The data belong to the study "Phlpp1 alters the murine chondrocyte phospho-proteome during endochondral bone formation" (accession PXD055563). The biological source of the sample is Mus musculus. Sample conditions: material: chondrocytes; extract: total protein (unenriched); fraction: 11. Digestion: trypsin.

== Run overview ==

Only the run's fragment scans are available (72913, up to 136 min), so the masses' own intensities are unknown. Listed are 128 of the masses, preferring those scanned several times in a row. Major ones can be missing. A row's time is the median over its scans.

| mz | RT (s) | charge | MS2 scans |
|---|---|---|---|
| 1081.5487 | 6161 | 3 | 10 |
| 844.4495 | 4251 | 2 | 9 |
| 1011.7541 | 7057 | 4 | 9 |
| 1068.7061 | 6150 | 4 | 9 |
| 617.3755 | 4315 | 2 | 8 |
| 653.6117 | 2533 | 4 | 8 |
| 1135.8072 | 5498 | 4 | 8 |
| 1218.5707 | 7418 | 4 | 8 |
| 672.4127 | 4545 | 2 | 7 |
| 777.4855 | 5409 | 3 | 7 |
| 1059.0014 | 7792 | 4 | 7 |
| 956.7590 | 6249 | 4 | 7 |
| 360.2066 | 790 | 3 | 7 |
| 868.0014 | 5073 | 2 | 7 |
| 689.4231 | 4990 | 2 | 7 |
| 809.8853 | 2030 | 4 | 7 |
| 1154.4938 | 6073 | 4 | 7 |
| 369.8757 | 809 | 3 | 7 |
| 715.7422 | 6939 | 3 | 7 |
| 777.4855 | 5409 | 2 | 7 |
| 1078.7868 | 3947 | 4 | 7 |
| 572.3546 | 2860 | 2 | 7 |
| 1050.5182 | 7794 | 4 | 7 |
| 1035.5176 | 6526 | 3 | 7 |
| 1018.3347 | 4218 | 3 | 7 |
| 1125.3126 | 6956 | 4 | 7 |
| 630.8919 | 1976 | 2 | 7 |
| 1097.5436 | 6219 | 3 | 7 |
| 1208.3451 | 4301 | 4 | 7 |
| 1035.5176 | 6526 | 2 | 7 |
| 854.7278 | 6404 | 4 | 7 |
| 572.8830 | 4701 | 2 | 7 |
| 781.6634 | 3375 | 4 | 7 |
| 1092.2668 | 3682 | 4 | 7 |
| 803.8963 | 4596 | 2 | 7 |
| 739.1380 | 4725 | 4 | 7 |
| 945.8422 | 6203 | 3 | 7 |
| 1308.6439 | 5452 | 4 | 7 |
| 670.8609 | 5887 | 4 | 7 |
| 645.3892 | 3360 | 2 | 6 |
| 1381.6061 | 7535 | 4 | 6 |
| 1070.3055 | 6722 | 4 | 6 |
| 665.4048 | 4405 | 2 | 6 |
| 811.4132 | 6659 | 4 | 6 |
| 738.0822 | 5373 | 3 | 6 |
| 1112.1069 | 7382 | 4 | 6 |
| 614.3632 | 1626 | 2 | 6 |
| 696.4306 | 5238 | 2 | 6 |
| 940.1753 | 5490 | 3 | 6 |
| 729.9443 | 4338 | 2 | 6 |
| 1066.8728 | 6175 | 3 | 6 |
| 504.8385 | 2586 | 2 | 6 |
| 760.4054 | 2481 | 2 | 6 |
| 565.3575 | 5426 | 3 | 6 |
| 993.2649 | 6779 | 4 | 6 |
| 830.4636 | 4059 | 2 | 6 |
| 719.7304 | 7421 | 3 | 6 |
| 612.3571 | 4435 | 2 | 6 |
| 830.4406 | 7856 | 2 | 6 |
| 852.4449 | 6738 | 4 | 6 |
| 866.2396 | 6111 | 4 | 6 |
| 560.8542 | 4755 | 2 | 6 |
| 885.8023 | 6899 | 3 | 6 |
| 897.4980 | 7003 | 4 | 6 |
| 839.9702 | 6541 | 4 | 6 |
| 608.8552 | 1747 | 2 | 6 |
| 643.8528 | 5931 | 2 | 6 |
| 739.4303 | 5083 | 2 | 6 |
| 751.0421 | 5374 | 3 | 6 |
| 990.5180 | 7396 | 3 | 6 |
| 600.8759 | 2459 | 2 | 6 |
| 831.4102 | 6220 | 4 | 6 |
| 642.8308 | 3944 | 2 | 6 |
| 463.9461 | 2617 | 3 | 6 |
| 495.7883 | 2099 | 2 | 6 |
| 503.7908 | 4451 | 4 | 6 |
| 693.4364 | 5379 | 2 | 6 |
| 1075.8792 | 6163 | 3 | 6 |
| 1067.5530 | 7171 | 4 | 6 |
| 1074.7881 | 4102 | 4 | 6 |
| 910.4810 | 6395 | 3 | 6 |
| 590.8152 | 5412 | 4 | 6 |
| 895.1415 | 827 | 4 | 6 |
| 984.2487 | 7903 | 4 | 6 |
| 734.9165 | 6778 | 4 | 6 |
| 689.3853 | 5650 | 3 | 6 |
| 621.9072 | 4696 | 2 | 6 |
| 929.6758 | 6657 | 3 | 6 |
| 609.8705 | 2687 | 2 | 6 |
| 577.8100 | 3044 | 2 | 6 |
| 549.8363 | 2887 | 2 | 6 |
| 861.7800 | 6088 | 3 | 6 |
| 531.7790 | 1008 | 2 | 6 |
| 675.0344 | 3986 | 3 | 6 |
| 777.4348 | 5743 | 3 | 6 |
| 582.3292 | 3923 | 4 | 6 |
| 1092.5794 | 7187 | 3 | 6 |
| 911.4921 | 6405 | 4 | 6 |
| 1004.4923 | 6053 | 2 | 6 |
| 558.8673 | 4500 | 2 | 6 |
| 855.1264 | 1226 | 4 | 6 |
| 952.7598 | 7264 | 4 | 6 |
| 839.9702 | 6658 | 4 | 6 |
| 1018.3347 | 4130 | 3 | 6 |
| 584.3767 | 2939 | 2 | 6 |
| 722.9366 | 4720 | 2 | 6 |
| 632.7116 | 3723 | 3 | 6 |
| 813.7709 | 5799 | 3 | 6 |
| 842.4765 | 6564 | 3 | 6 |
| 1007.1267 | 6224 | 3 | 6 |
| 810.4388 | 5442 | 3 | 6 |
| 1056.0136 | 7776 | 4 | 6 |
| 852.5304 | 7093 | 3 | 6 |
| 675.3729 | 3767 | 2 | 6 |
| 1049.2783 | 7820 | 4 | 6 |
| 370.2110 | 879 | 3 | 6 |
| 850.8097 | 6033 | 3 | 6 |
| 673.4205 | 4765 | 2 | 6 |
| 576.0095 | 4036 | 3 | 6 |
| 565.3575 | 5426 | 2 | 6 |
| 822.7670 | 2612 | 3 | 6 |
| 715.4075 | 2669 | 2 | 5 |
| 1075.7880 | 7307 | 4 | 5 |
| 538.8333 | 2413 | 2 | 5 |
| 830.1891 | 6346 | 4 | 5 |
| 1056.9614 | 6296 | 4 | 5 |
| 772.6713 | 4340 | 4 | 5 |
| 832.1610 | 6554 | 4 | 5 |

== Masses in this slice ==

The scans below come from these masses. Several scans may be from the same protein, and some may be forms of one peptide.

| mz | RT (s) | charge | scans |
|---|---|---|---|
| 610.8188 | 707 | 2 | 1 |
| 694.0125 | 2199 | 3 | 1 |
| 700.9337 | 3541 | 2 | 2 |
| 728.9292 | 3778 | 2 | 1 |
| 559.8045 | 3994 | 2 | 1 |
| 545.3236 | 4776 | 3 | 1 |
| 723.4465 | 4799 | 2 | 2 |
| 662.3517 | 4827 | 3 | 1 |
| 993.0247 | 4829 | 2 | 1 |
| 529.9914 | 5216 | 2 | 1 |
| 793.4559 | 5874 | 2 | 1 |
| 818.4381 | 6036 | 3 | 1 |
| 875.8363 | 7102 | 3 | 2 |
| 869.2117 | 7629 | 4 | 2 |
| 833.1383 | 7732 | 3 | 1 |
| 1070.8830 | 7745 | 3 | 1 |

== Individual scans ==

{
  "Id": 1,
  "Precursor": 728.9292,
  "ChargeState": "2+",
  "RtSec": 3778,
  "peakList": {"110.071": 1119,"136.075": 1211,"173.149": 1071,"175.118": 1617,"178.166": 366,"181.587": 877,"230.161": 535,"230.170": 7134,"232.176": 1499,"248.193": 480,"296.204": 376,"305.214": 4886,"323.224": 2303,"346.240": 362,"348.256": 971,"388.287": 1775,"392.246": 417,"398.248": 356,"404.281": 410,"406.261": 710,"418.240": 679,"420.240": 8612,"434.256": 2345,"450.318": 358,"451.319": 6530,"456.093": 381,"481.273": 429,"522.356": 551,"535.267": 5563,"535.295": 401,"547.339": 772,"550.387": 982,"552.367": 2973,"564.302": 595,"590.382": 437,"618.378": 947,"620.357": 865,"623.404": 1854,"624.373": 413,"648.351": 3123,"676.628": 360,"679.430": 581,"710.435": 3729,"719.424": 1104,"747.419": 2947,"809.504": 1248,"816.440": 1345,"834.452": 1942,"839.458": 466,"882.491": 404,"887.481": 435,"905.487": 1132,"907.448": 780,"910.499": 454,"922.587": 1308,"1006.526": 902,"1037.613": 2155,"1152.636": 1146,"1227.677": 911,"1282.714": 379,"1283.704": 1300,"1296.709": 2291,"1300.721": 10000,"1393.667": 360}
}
Candidate sequences:
1) (+304.21)-N(+0.98)DLVSATK(+304.21): 99%
Protein: Inter-alpha-trypsin inhibitor heavy chain H2 (Itih2, Q61703)
Interpreted peaks:
305.21 → tag ion
392.25 → a1
420.24 → b1
451.32 → y1
535.27 → b2
552.37 → y2
620.36 → a3
623.40 → y3
648.35 → b3
710.44 → y4
719.42 → a4
747.42 → b4
809.50 → y5
816.44 → b5-H2O
834.45 → b5
887.48 → b6-H2O
905.49 → b6
922.59 → y6
1006.53 → b7
1037.61 → y7

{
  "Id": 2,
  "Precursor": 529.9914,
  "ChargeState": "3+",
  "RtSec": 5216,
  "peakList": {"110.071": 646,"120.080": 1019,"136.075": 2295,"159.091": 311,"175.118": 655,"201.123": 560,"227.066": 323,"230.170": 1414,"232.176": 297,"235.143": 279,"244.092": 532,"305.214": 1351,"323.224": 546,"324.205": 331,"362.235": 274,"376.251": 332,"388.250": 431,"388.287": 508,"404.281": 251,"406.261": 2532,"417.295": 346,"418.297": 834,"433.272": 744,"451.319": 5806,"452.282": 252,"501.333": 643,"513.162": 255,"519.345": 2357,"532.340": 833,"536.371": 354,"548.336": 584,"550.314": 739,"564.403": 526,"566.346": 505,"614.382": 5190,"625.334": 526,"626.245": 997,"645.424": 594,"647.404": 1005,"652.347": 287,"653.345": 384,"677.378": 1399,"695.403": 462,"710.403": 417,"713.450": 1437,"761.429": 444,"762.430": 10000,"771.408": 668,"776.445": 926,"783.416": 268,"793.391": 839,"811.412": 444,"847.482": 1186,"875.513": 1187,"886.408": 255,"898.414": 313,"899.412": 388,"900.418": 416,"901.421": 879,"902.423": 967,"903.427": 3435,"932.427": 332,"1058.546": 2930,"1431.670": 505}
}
Candidate sequences:
1) (+304.21)-TLQDIVYK(+304.21): 99%
Protein: Polycomb complex protein BMI-1 (Bmi1, P25916) (or a close relative)
Interpreted peaks:
136.08 → immonium Y
244.09 → internal-QD
305.21 → tag ion
406.26 → b1
451.32 → y1
501.33 → b2-H2O
519.35 → b2
614.38 → y2
647.40 → b3
713.45 → y3
762.43 → b4
875.51 → b5

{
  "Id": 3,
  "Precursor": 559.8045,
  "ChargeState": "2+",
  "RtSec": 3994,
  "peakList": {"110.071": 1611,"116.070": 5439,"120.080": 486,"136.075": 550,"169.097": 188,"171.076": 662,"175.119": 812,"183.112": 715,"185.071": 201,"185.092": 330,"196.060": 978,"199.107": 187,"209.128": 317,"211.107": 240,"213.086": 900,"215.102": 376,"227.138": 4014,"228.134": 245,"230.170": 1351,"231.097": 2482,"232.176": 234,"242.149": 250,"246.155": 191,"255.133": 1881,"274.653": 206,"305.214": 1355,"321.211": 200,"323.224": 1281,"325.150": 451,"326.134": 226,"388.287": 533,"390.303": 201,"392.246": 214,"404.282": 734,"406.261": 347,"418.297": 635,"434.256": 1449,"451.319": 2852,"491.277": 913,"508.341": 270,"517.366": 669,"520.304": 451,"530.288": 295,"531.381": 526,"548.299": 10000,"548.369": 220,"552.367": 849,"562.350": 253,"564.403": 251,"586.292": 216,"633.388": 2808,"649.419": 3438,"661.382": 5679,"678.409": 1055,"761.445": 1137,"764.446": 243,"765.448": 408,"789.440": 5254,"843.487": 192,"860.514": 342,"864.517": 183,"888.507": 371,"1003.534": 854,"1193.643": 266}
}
Candidate sequences:
1) (+304.21)-EGGLQVDP: 99%
Protein: WD repeat-containing protein 46 (Wdr46, Q9Z0H1)
Interpreted peaks:
116.07 → y1
213.09 → y2-H2O
215.10 → internal-VD
228.13 → internal-QV
231.10 → y2
242.15 → internal-LQ
305.21 → tag ion
406.26 → a1
434.26 → b1
491.28 → b2
520.30 → a3
530.29 → b3-H2O
548.30 → b3
633.39 → a4
661.38 → b4
761.45 → a5
789.44 → b5
860.51 → a6
888.51 → b6
1003.53 → b7

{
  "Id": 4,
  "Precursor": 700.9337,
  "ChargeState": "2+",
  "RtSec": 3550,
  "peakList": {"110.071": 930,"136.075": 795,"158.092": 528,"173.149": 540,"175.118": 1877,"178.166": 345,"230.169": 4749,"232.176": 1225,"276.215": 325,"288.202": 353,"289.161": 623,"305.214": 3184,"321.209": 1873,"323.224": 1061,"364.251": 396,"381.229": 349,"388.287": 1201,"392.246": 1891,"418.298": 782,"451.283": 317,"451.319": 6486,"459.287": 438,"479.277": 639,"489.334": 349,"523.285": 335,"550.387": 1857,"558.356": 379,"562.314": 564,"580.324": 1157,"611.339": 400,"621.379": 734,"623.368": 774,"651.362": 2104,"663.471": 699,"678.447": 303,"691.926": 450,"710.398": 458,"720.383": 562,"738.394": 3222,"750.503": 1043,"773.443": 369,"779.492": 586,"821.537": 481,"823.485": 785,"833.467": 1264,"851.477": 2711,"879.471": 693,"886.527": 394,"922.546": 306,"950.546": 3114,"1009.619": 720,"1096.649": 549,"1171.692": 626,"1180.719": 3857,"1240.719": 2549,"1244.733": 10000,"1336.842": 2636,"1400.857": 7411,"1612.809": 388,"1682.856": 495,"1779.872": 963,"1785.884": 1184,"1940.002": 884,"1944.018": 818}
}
Candidate sequences:
1) (+304.21)-SSTASLVK(+304.21): 99%
Protein: WD repeat-containing protein 46 (Wdr46, Q9Z0H1)
Interpreted peaks:
305.21 → tag ion
364.25 → a1
392.25 → b1
451.28 → a2
451.32 → y1
479.28 → b2
550.39 → y2
562.31 → b3-H2O
580.32 → b3
623.37 → a4
651.36 → b4
663.47 → y3
691.93 → prec-H2O²⁺
710.40 → a5
720.38 → b5-H2O
738.39 → b5
750.50 → y4
821.54 → y5
823.49 → a6
833.47 → b6-H2O
851.48 → b6
922.55 → a7
950.55 → b7
1009.62 → y7
1400.86 → prec

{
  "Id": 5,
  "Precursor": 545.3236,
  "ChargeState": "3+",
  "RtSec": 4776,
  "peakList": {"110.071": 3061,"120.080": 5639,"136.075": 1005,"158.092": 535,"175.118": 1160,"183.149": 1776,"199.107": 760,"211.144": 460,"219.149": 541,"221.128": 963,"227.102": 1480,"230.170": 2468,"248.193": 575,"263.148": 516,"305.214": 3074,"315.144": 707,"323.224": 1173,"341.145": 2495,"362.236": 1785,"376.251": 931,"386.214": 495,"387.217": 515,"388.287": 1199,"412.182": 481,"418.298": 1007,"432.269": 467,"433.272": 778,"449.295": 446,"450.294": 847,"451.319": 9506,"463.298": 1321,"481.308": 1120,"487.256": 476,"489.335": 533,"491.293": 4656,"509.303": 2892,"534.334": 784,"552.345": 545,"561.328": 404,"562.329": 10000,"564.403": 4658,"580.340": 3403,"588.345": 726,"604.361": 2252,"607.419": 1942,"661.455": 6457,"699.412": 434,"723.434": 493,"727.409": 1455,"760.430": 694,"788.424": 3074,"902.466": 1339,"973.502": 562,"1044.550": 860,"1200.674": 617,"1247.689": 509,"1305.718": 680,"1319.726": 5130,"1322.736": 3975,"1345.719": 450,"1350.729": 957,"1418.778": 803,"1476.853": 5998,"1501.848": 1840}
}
Candidate sequences:
1) (+304.21)-WAPENAPLK(+304.21): 99%
Protein: Cofilin-1 (Cfl1, P18760)
Interpreted peaks:
305.21 → tag ion
341.15 → internal-PEN
412.18 → internal-APEN
451.32 → y1
463.30 → a1
491.29 → b1
534.33 → a2
562.33 → b2
564.40 → y2
661.46 → y3
760.43 → a4
788.42 → b4
902.47 → b5
973.50 → b6

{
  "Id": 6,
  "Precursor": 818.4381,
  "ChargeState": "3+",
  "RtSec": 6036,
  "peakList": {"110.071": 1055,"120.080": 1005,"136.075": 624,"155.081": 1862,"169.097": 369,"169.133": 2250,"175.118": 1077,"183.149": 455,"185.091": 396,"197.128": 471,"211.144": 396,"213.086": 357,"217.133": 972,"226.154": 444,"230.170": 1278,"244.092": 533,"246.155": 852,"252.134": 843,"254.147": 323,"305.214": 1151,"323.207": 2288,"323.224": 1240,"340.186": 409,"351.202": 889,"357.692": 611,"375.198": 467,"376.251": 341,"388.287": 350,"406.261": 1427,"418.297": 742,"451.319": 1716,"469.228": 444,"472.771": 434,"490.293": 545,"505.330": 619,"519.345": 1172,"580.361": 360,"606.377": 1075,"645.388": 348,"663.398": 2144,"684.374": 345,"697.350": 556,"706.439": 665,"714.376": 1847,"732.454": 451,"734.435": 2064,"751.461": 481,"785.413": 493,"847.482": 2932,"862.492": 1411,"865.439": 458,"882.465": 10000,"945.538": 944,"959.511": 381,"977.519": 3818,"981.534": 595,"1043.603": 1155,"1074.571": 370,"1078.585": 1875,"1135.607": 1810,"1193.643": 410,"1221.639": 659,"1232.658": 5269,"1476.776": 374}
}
Candidate sequences:
1) (+304.21)-TLSGAQDPFPGPVPAPLEEAR: 99%
Protein: WD repeat-containing protein 46 (Wdr46, Q9Z0H1)
Interpreted peaks:
120.08 → immonium F
155.08 → internal-PG
169.10 → internal-PA
169.13 → internal-PV-CO
175.12 → y1
183.15 → internal-PL-CO
185.09 → internal-DP-CO
197.13 → internal-PV
211.14 → internal-PL
213.09 → internal-DP
244.09 → internal-QD
246.16 → y2
252.13 → internal-PGP
254.15 → internal-GPV
305.21 → tag ion
340.19 → internal-PLE
351.20 → internal-PGPV
357.69 → y6²⁺
375.20 → y3
406.26 → b1
469.23 → internal-PLEE
519.35 → b2
606.38 → b3
645.39 → b4-H2O
663.40 → b4
697.35 → y6-NH3
706.44 → a5
714.38 → y6
734.44 → b5
785.41 → y7
862.49 → b6
865.44 → y8-NH3
882.47 → y8
959.51 → b7-H2O
977.52 → b7
981.53 → y9
1074.57 → b8
1078.59 → y10
1135.61 → y11
1193.64 → a9
1221.64 → b9
1232.66 → y12
1476.78 → y14

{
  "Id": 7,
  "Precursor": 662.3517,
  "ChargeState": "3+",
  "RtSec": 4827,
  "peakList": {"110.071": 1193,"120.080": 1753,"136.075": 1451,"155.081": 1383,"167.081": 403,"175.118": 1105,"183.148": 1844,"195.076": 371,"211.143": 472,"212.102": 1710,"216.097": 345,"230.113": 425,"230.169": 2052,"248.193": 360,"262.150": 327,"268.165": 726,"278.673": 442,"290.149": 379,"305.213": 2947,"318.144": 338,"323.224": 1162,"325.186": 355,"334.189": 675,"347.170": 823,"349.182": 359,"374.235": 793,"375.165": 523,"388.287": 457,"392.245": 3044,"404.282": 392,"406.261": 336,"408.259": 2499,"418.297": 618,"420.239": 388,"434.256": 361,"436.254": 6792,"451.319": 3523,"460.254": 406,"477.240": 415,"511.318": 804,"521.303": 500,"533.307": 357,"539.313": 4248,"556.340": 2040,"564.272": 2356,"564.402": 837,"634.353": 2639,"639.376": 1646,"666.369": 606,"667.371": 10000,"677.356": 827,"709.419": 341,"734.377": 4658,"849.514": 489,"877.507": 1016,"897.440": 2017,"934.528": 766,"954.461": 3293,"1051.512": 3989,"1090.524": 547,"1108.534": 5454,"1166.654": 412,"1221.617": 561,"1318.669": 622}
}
Candidate sequences:
1) (+304.21)-SFQPLGPGYGISQSSR: 99%
Protein: CLIP-associating protein 2 (Clasp2, Q8BRT1)
Interpreted peaks:
120.08 → immonium F
136.08 → immonium Y
155.08 → internal-GP
175.12 → y1
183.15 → internal-PL-CO
211.14 → internal-PL
212.10 → internal-GPG
216.10 → internal-SQ
262.15 → y2
268.17 → internal-PLG
305.21 → tag ion
318.14 → internal-PGY
325.19 → internal-LGPG
349.18 → y3
375.17 → internal-GPGY
392.25 → b1
477.24 → y4
511.32 → a2
521.30 → b2-H2O
539.31 → b2
564.27 → y5
639.38 → a3
667.37 → b3
677.36 → y6
734.38 → y7
849.51 → a5
877.51 → b5
897.44 → y8
934.53 → b6
954.46 → y9
1051.51 → y10
1090.52 → y11-H2O
1108.53 → y11
1221.62 → y12
1318.67 → y13

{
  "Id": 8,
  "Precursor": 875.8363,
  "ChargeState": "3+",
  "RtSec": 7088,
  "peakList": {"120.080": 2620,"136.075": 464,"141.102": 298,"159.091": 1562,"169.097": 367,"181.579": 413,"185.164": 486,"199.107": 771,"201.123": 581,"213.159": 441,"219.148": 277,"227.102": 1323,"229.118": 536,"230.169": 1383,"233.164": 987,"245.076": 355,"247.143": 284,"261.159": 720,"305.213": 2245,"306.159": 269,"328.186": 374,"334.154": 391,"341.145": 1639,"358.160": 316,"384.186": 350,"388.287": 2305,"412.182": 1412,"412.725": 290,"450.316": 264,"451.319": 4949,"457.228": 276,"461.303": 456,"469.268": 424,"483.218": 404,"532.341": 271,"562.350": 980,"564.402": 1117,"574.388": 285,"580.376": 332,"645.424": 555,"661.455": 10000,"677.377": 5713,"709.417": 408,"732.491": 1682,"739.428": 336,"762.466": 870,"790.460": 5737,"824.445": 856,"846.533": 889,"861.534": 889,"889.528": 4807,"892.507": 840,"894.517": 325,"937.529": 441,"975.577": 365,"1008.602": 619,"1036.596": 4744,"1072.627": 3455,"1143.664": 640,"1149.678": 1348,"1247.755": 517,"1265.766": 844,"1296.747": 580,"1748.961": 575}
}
Relative to scan 5, the neutral mass is about 991.54 Da heavier. Recurring here: that scan's y1, y2 and y3.
Candidate sequences:
1) K(+304.21)EDLVFIFWAPENAPLK(+304.21): 99%
Protein: Cofilin-1 (Cfl1, P18760)
Interpreted peaks:
120.08 → immonium F
141.10 → internal-AP-CO
159.09 → immonium W
169.10 → internal-AP
185.16 → internal-LV-CO
199.11 → internal-PE-CO
201.12 → internal-DL-CO
213.16 → internal-LV
219.15 → internal-VF-CO
227.10 → internal-PE
229.12 → internal-DL
233.16 → internal-FI-CO
245.08 → internal-ED
247.14 → internal-VF
261.16 → internal-FI
305.21 → tag ion
306.16 → internal-FW-CO
328.19 → internal-DLV
334.15 → internal-FW
341.15 → internal-PEN
358.16 → internal-EDL
412.18 → internal-APEN
451.32 → y1
457.23 → internal-EDLV
562.35 → b2
564.40 → y2
661.46 → y3
677.38 → b3
732.49 → y4
762.47 → a4
790.46 → b4
846.53 → y5
861.53 → a5
889.53 → b5
975.58 → y6
1008.60 → a6
1036.60 → b6
1072.63 → y7
1143.66 → y8
1149.68 → b7
1296.75 → b8

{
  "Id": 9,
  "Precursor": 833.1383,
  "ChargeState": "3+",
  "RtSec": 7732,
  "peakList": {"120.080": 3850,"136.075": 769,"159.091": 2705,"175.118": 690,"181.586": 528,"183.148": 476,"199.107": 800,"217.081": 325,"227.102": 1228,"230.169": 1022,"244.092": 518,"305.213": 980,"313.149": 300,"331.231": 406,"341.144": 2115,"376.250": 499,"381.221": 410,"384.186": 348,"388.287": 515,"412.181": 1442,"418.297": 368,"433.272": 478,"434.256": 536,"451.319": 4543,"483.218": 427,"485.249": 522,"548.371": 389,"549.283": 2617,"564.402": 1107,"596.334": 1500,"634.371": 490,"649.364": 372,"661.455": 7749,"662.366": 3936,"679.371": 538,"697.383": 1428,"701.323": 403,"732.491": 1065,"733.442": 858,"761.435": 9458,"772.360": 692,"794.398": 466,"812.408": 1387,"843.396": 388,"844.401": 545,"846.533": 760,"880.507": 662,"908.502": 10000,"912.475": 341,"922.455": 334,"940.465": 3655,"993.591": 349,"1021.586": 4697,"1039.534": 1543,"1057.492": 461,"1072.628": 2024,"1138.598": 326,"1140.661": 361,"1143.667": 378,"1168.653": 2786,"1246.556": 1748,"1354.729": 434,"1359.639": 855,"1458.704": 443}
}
Compared with scan 8, this peptide measures about 128.09 Da lighter. Recurring here: that scan's y1, y2, y3, y4, y5, y7 and y8. Shifted by that mass: scan 8's b2 to 434.26 (b1 here), b3 to 549.28 (b2 here), b4 to 662.37 (b3 here), b5 to 761.44 (b4 here), b6 to 908.50 (b5 here).
Candidate sequences:
1) (+304.21)-EDLVFIFWAPENAPLK(+304.21): 99%
Protein: Cofilin-1 (Cfl1, P18760)
Interpreted peaks:
120.08 → immonium F
159.09 → immonium W
199.11 → internal-PE-CO
227.10 → internal-PE
244.09 → internal-EN
305.21 → tag ion
331.23 → y3²⁺
341.14 → internal-PEN
412.18 → internal-APEN
434.26 → b1
451.32 → y1
549.28 → b2
564.40 → y2
634.37 → a3
661.46 → y3
662.37 → b3
732.49 → y4
733.44 → a4
761.44 → b4
846.53 → y5
880.51 → a5
908.50 → b5
993.59 → a6
1021.59 → b6
1072.63 → y7
1140.66 → a7
1143.67 → y8
1168.65 → b7
1354.73 → b8
Probable second peptide in the scan: (+304.21)-AGYTDQVVIGMDVAASEFYR (3+, m/z 832.75): y1 175.12, b2 433.27, y3 485.25, b3 596.33, b4 697.38, y5 701.32, y6 772.36, b5 812.41, y7 843.40, b6 940.47, b7 1039.53, y9 1057.49, b8 1138.60

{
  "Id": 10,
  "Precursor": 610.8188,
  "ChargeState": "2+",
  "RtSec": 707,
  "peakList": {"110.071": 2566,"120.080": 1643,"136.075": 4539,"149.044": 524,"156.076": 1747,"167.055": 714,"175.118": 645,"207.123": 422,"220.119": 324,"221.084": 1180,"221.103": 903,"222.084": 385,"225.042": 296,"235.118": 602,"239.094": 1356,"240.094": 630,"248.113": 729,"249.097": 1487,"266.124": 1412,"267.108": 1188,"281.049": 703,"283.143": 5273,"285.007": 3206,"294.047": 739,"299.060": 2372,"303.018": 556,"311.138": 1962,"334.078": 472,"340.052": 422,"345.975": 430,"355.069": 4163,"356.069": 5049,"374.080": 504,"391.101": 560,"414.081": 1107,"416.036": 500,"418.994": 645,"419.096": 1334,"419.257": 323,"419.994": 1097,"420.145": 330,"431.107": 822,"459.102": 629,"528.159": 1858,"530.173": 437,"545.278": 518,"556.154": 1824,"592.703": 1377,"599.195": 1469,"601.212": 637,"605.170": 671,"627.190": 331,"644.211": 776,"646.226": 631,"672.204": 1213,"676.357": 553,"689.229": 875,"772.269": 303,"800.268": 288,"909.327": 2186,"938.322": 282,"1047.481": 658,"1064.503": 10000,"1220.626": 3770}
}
Candidate sequences: unassigned

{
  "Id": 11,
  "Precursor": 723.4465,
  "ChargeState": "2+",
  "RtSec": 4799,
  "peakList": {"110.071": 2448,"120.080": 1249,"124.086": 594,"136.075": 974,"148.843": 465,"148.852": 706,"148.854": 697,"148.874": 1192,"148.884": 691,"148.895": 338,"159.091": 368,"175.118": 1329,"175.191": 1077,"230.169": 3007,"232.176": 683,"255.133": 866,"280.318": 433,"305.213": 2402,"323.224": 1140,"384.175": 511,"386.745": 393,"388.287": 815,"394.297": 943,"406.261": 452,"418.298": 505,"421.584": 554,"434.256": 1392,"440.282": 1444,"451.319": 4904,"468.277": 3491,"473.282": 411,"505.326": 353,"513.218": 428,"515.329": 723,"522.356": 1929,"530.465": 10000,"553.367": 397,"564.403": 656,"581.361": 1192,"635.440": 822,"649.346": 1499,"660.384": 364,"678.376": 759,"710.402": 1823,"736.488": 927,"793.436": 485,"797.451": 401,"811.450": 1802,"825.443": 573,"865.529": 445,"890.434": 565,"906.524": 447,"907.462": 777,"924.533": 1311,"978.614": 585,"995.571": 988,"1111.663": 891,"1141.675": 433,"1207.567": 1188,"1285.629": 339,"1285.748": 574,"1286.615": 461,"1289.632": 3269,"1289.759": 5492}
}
Candidate sequences:
1) (+304.21)-YIETLAK(+304.21): 99%
Protein: CLIP-associating protein 2 (Clasp2, Q8BRT1)
Interpreted peaks:
136.08 → immonium Y
305.21 → tag ion
440.28 → a1
451.32 → y1
468.28 → b1
505.33 → y2-NH3
522.36 → y2
553.37 → a2
581.36 → b2
635.44 → y3
710.40 → b3
736.49 → y4
793.44 → b4-H2O
811.45 → b4
865.53 → y5
906.52 → b5-H2O
924.53 → b5
978.61 → y6
995.57 → b6
Probable second peptide in the scan: (+304.21)-EPFFHGQDNYDQLVR (3+, m/z 723.69): y1 175.12, y4 515.33, b3 678.38, b4 825.44, y7 907.46, y10 1207.57

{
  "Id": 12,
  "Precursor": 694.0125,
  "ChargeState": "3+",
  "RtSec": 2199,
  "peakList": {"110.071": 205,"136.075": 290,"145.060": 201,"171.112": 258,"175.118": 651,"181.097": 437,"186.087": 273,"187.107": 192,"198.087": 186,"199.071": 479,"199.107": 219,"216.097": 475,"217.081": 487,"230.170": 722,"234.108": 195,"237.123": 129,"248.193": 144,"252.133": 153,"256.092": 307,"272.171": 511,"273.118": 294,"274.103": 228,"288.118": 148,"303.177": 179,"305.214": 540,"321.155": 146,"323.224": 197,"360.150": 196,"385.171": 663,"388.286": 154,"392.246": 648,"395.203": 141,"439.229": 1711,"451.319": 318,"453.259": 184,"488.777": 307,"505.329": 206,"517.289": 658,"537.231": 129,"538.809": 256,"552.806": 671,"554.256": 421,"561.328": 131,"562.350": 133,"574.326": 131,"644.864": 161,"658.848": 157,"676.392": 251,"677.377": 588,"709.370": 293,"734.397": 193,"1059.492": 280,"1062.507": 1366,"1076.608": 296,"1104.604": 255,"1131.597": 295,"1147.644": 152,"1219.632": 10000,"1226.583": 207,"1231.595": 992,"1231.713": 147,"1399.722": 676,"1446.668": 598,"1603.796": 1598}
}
Candidate sequences:
1) (+304.21)-RAQTGSAGADPTADVSGQS: 99%
Protein: CLIP-associating protein 2 (Clasp2, Q8BRT1)
Interpreted peaks:
145.06 → internal-GS
171.11 → internal-PT-CO
181.10 → internal-PT-H2O
186.09 → internal-GQ
187.11 → internal-VS
199.11 → internal-PT
216.10 → y2-H2O
217.08 → y2-NH3
234.11 → y2
273.12 → y3-H2O
274.10 → y3-NH3
288.12 → internal-TAD
305.21 → tag ion
360.15 → y4-H2O
385.17 → internal-ADPT
453.26 → b6²⁺
488.78 → b7²⁺
517.29 → b8²⁺
552.81 → b9²⁺
658.85 → b11²⁺
709.37 → b12²⁺
1076.61 → a9
1104.60 → b9
1219.63 → b10
1399.72 → b12-H2O
1603.80 → b14

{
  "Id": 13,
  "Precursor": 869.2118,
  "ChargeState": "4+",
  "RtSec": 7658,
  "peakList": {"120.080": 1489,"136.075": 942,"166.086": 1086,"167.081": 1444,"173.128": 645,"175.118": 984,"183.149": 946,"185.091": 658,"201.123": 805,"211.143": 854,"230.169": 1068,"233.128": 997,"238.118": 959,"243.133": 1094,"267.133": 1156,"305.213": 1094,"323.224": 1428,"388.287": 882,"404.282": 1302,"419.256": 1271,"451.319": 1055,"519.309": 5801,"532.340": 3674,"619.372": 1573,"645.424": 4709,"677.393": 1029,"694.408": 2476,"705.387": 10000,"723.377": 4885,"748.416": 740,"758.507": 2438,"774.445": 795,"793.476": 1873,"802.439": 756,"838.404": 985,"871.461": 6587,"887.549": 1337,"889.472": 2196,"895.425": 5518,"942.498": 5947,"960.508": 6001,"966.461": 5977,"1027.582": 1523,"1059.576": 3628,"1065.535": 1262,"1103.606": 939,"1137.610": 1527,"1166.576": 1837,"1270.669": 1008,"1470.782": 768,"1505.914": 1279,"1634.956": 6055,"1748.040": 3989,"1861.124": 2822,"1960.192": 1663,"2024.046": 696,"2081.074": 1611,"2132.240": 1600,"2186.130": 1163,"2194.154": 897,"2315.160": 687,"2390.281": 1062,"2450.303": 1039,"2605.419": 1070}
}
Candidate sequences:
1) (+304.21)-NIILEEGK(+304.21)EILVGDVGQTVDDPYTTF: 90%
Protein: Cofilin-1 (Cfl1, P18760)
Interpreted peaks:
120.08 → immonium F
136.08 → immonium Y
166.09 → y1
267.13 → y2
305.21 → tag ion
419.26 → b1
532.34 → b2
619.37 → internal-EGK(+304.21)
645.42 → b3
748.42 → internal-EEGK(+304.21)
758.51 → b4
887.55 → b5
1505.91 → b8
1634.96 → b9
1748.04 → b10
1861.12 → b11
1960.19 → b12
2132.24 → b14

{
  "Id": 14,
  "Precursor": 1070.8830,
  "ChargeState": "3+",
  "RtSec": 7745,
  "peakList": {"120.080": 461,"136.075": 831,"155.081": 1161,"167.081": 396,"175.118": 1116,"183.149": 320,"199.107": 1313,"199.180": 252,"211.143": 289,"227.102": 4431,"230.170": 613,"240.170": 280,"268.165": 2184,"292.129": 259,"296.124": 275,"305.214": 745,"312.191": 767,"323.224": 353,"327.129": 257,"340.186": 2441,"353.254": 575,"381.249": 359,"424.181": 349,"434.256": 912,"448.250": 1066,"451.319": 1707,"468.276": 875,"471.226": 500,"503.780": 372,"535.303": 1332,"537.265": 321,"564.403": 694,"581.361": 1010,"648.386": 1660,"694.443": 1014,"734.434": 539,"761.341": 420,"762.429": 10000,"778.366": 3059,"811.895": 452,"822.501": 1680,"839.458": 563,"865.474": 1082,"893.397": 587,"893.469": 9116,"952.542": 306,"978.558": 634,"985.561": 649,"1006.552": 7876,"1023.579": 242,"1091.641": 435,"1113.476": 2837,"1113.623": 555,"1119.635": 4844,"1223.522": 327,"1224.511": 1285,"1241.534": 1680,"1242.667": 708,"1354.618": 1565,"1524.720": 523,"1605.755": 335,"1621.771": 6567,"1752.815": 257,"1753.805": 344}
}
Candidate sequences:
1) (+304.21)-ETLNMLLPEIMPGLIQGYDNSESSVR: 99%
Protein: CLIP-associating protein 2 (Clasp2, Q8BRT1)
Interpreted peaks:
136.08 → immonium Y
155.08 → internal-PG
175.12 → y1
183.15 → internal-LP-CO
199.11 → internal-PE-CO
211.14 → internal-LP
227.10 → internal-PE
268.17 → internal-PGL
305.21 → tag ion
340.19 → internal-LPE
381.25 → internal-PGLI
434.26 → b1
448.25 → y4
471.23 → internal-PEIM
535.30 → b2
648.39 → b3
734.43 → a4
761.34 → y7-NH3
762.43 → b4
778.37 → y7
865.47 → a5
893.40 → y8
893.47 → b5
978.56 → a6
1006.55 → b6
1091.64 → a7
1113.48 → y10
1119.64 → b7
1223.52 → y11-H2O
1224.51 → y11-NH3
1241.53 → y11
1354.62 → y12
1524.72 → y14
1621.77 → y15
1752.82 → y16
1753.81 → y16 13C

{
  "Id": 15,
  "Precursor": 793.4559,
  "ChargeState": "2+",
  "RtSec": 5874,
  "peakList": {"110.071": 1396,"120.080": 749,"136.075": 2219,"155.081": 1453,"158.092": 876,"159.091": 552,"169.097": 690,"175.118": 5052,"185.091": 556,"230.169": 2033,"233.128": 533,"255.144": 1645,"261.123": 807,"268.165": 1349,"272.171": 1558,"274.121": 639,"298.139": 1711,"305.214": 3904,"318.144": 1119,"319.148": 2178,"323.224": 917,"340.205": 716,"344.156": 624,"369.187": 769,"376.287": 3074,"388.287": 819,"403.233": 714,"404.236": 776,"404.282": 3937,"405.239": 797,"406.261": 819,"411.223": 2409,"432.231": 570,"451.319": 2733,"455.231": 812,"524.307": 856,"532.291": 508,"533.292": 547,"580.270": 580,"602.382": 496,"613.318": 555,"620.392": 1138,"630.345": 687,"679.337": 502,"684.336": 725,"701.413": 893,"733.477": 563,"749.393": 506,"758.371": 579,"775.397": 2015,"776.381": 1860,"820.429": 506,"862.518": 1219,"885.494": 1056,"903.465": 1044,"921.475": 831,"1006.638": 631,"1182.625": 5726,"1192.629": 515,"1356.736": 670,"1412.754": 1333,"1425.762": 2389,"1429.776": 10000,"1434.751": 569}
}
Candidate sequences:
1) (+304.21)-VPAELIC(+57.02)LNPR: 90%
Protein: WD repeat-containing protein 46 (Wdr46, Q9Z0H1)
Interpreted peaks:
158.09 → y1-NH3
175.12 → y1
255.14 → y2-NH3
272.17 → y2
298.14 → internal-PAE
305.21 → tag ion
369.19 → y3-NH3
376.29 → a1
404.28 → b1
411.22 → internal-PAEL
524.31 → internal-PAELI
684.34 → internal-PAELIC(+57.02)
701.41 → b4
885.49 → y7
1182.63 → y10

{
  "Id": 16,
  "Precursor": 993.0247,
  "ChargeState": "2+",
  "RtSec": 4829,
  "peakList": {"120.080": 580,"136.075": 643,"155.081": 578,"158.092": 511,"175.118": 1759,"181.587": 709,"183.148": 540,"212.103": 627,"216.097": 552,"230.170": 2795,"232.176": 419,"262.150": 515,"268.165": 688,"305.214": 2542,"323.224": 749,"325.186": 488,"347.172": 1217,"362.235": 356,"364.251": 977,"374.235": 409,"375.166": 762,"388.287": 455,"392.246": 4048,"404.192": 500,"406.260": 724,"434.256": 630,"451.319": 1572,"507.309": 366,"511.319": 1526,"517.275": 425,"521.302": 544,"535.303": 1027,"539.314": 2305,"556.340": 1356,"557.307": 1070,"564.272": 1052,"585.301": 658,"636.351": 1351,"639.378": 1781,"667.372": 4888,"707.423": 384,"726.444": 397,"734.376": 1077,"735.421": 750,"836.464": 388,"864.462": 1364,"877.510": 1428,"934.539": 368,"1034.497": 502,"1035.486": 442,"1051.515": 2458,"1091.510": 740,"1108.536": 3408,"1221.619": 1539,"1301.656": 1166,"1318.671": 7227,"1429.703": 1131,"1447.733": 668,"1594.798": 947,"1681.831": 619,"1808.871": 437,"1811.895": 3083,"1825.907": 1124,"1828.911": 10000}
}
The same neutral mass as scan 7, in a different charge state and at about the same time. The peaks in common include scan 7's y1, y2, y5, y7, y10, y11, y12 and y13.
Candidate sequences:
1) (+304.21)-SFQPLGPGYGISQSSR: 99%
Protein: CLIP-associating protein 2 (Clasp2, Q8BRT1)
Interpreted peaks:
120.08 → immonium F
136.08 → immonium Y
155.08 → internal-GP
158.09 → y1-NH3
175.12 → y1
212.10 → internal-GPG
216.10 → internal-SQ
262.15 → y2
268.17 → internal-PLG
305.21 → tag ion
325.19 → internal-LGPG
364.25 → a1
375.17 → internal-GPGY
392.25 → b1
511.32 → a2
521.30 → b2-H2O
539.31 → b2
564.27 → y5
585.30 → internal-PLGPGY
639.38 → a3
667.37 → b3
734.38 → y7
877.51 → b5
934.54 → b6
1034.50 → y10-NH3
1051.52 → y10
1091.51 → y11-NH3
1108.54 → y11
1221.62 → y12
1301.66 → y13-NH3
1318.67 → y13
1429.70 → y14-NH3

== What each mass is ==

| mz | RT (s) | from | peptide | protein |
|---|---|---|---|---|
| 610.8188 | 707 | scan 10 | unknown | - |
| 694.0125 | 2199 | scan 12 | (+304.21)-RAQTGSAGADPTADVSGQS | Clasp2 |
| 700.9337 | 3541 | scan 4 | (+304.21)-SSTASLVK(+304.21) | Wdr46 |
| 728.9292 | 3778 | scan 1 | (+304.21)-N(+0.98)DLVSATK(+304.21) | Itih2 |
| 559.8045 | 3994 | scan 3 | (+304.21)-EGGLQVDP | Wdr46 |
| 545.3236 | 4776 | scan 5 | (+304.21)-WAPENAPLK(+304.21) | Cfl1 |
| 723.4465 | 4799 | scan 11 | (+304.21)-YIETLAK(+304.21) | Clasp2 |
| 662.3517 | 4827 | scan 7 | (+304.21)-SFQPLGPGYGISQSSR | Clasp2 |
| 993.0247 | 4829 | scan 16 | (+304.21)-SFQPLGPGYGISQSSR | Clasp2 |
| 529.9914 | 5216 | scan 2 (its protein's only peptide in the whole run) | (+304.21)-TLQDIVYK(+304.21) | Bmi1 (or a close relative) (rests on one peptide) |
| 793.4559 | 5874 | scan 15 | (+304.21)-VPAELIC(+57.02)LNPR | Wdr46 |
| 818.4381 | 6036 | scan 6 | (+304.21)-TLSGAQDPFPGPVPAPLEEAR | Wdr46 |
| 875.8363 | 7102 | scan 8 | K(+304.21)EDLVFIFWAPENAPLK(+304.21) | Cfl1 |
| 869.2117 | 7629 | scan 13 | (+304.21)-NIILEEGK(+304.21)EILVGDVGQTVDDPYTTF | Cfl1 |
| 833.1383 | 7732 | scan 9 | (+304.21)-EDLVFIFWAPENAPLK(+304.21) | Cfl1 |
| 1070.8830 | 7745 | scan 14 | (+304.21)-ETLNMLLPEIMPGLIQGYDNSESSVR | Clasp2 |

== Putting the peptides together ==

- Scans 3, 4, 6 and 15: 4 peptides of WD repeat-containing protein 46 (Wdr46, Q9Z0H1). These scans cover residues 89-109, 508-518, 559-566 and 615-622 of its 622 residues.
- Scans 5, 8, 9 and 13: 4 peptides of Cofilin-1 (Cfl1, P18760). These scans cover residues 46-71 and 96-112 of its 166 residues.
- Scans 7, 11, 12, 14 and 16: 4 peptides of CLIP-associating protein 2 (Clasp2, Q8BRT1). These scans cover residues 551-566, 791-797, 1204-1229 and 1268-1286 of its 1286 residues.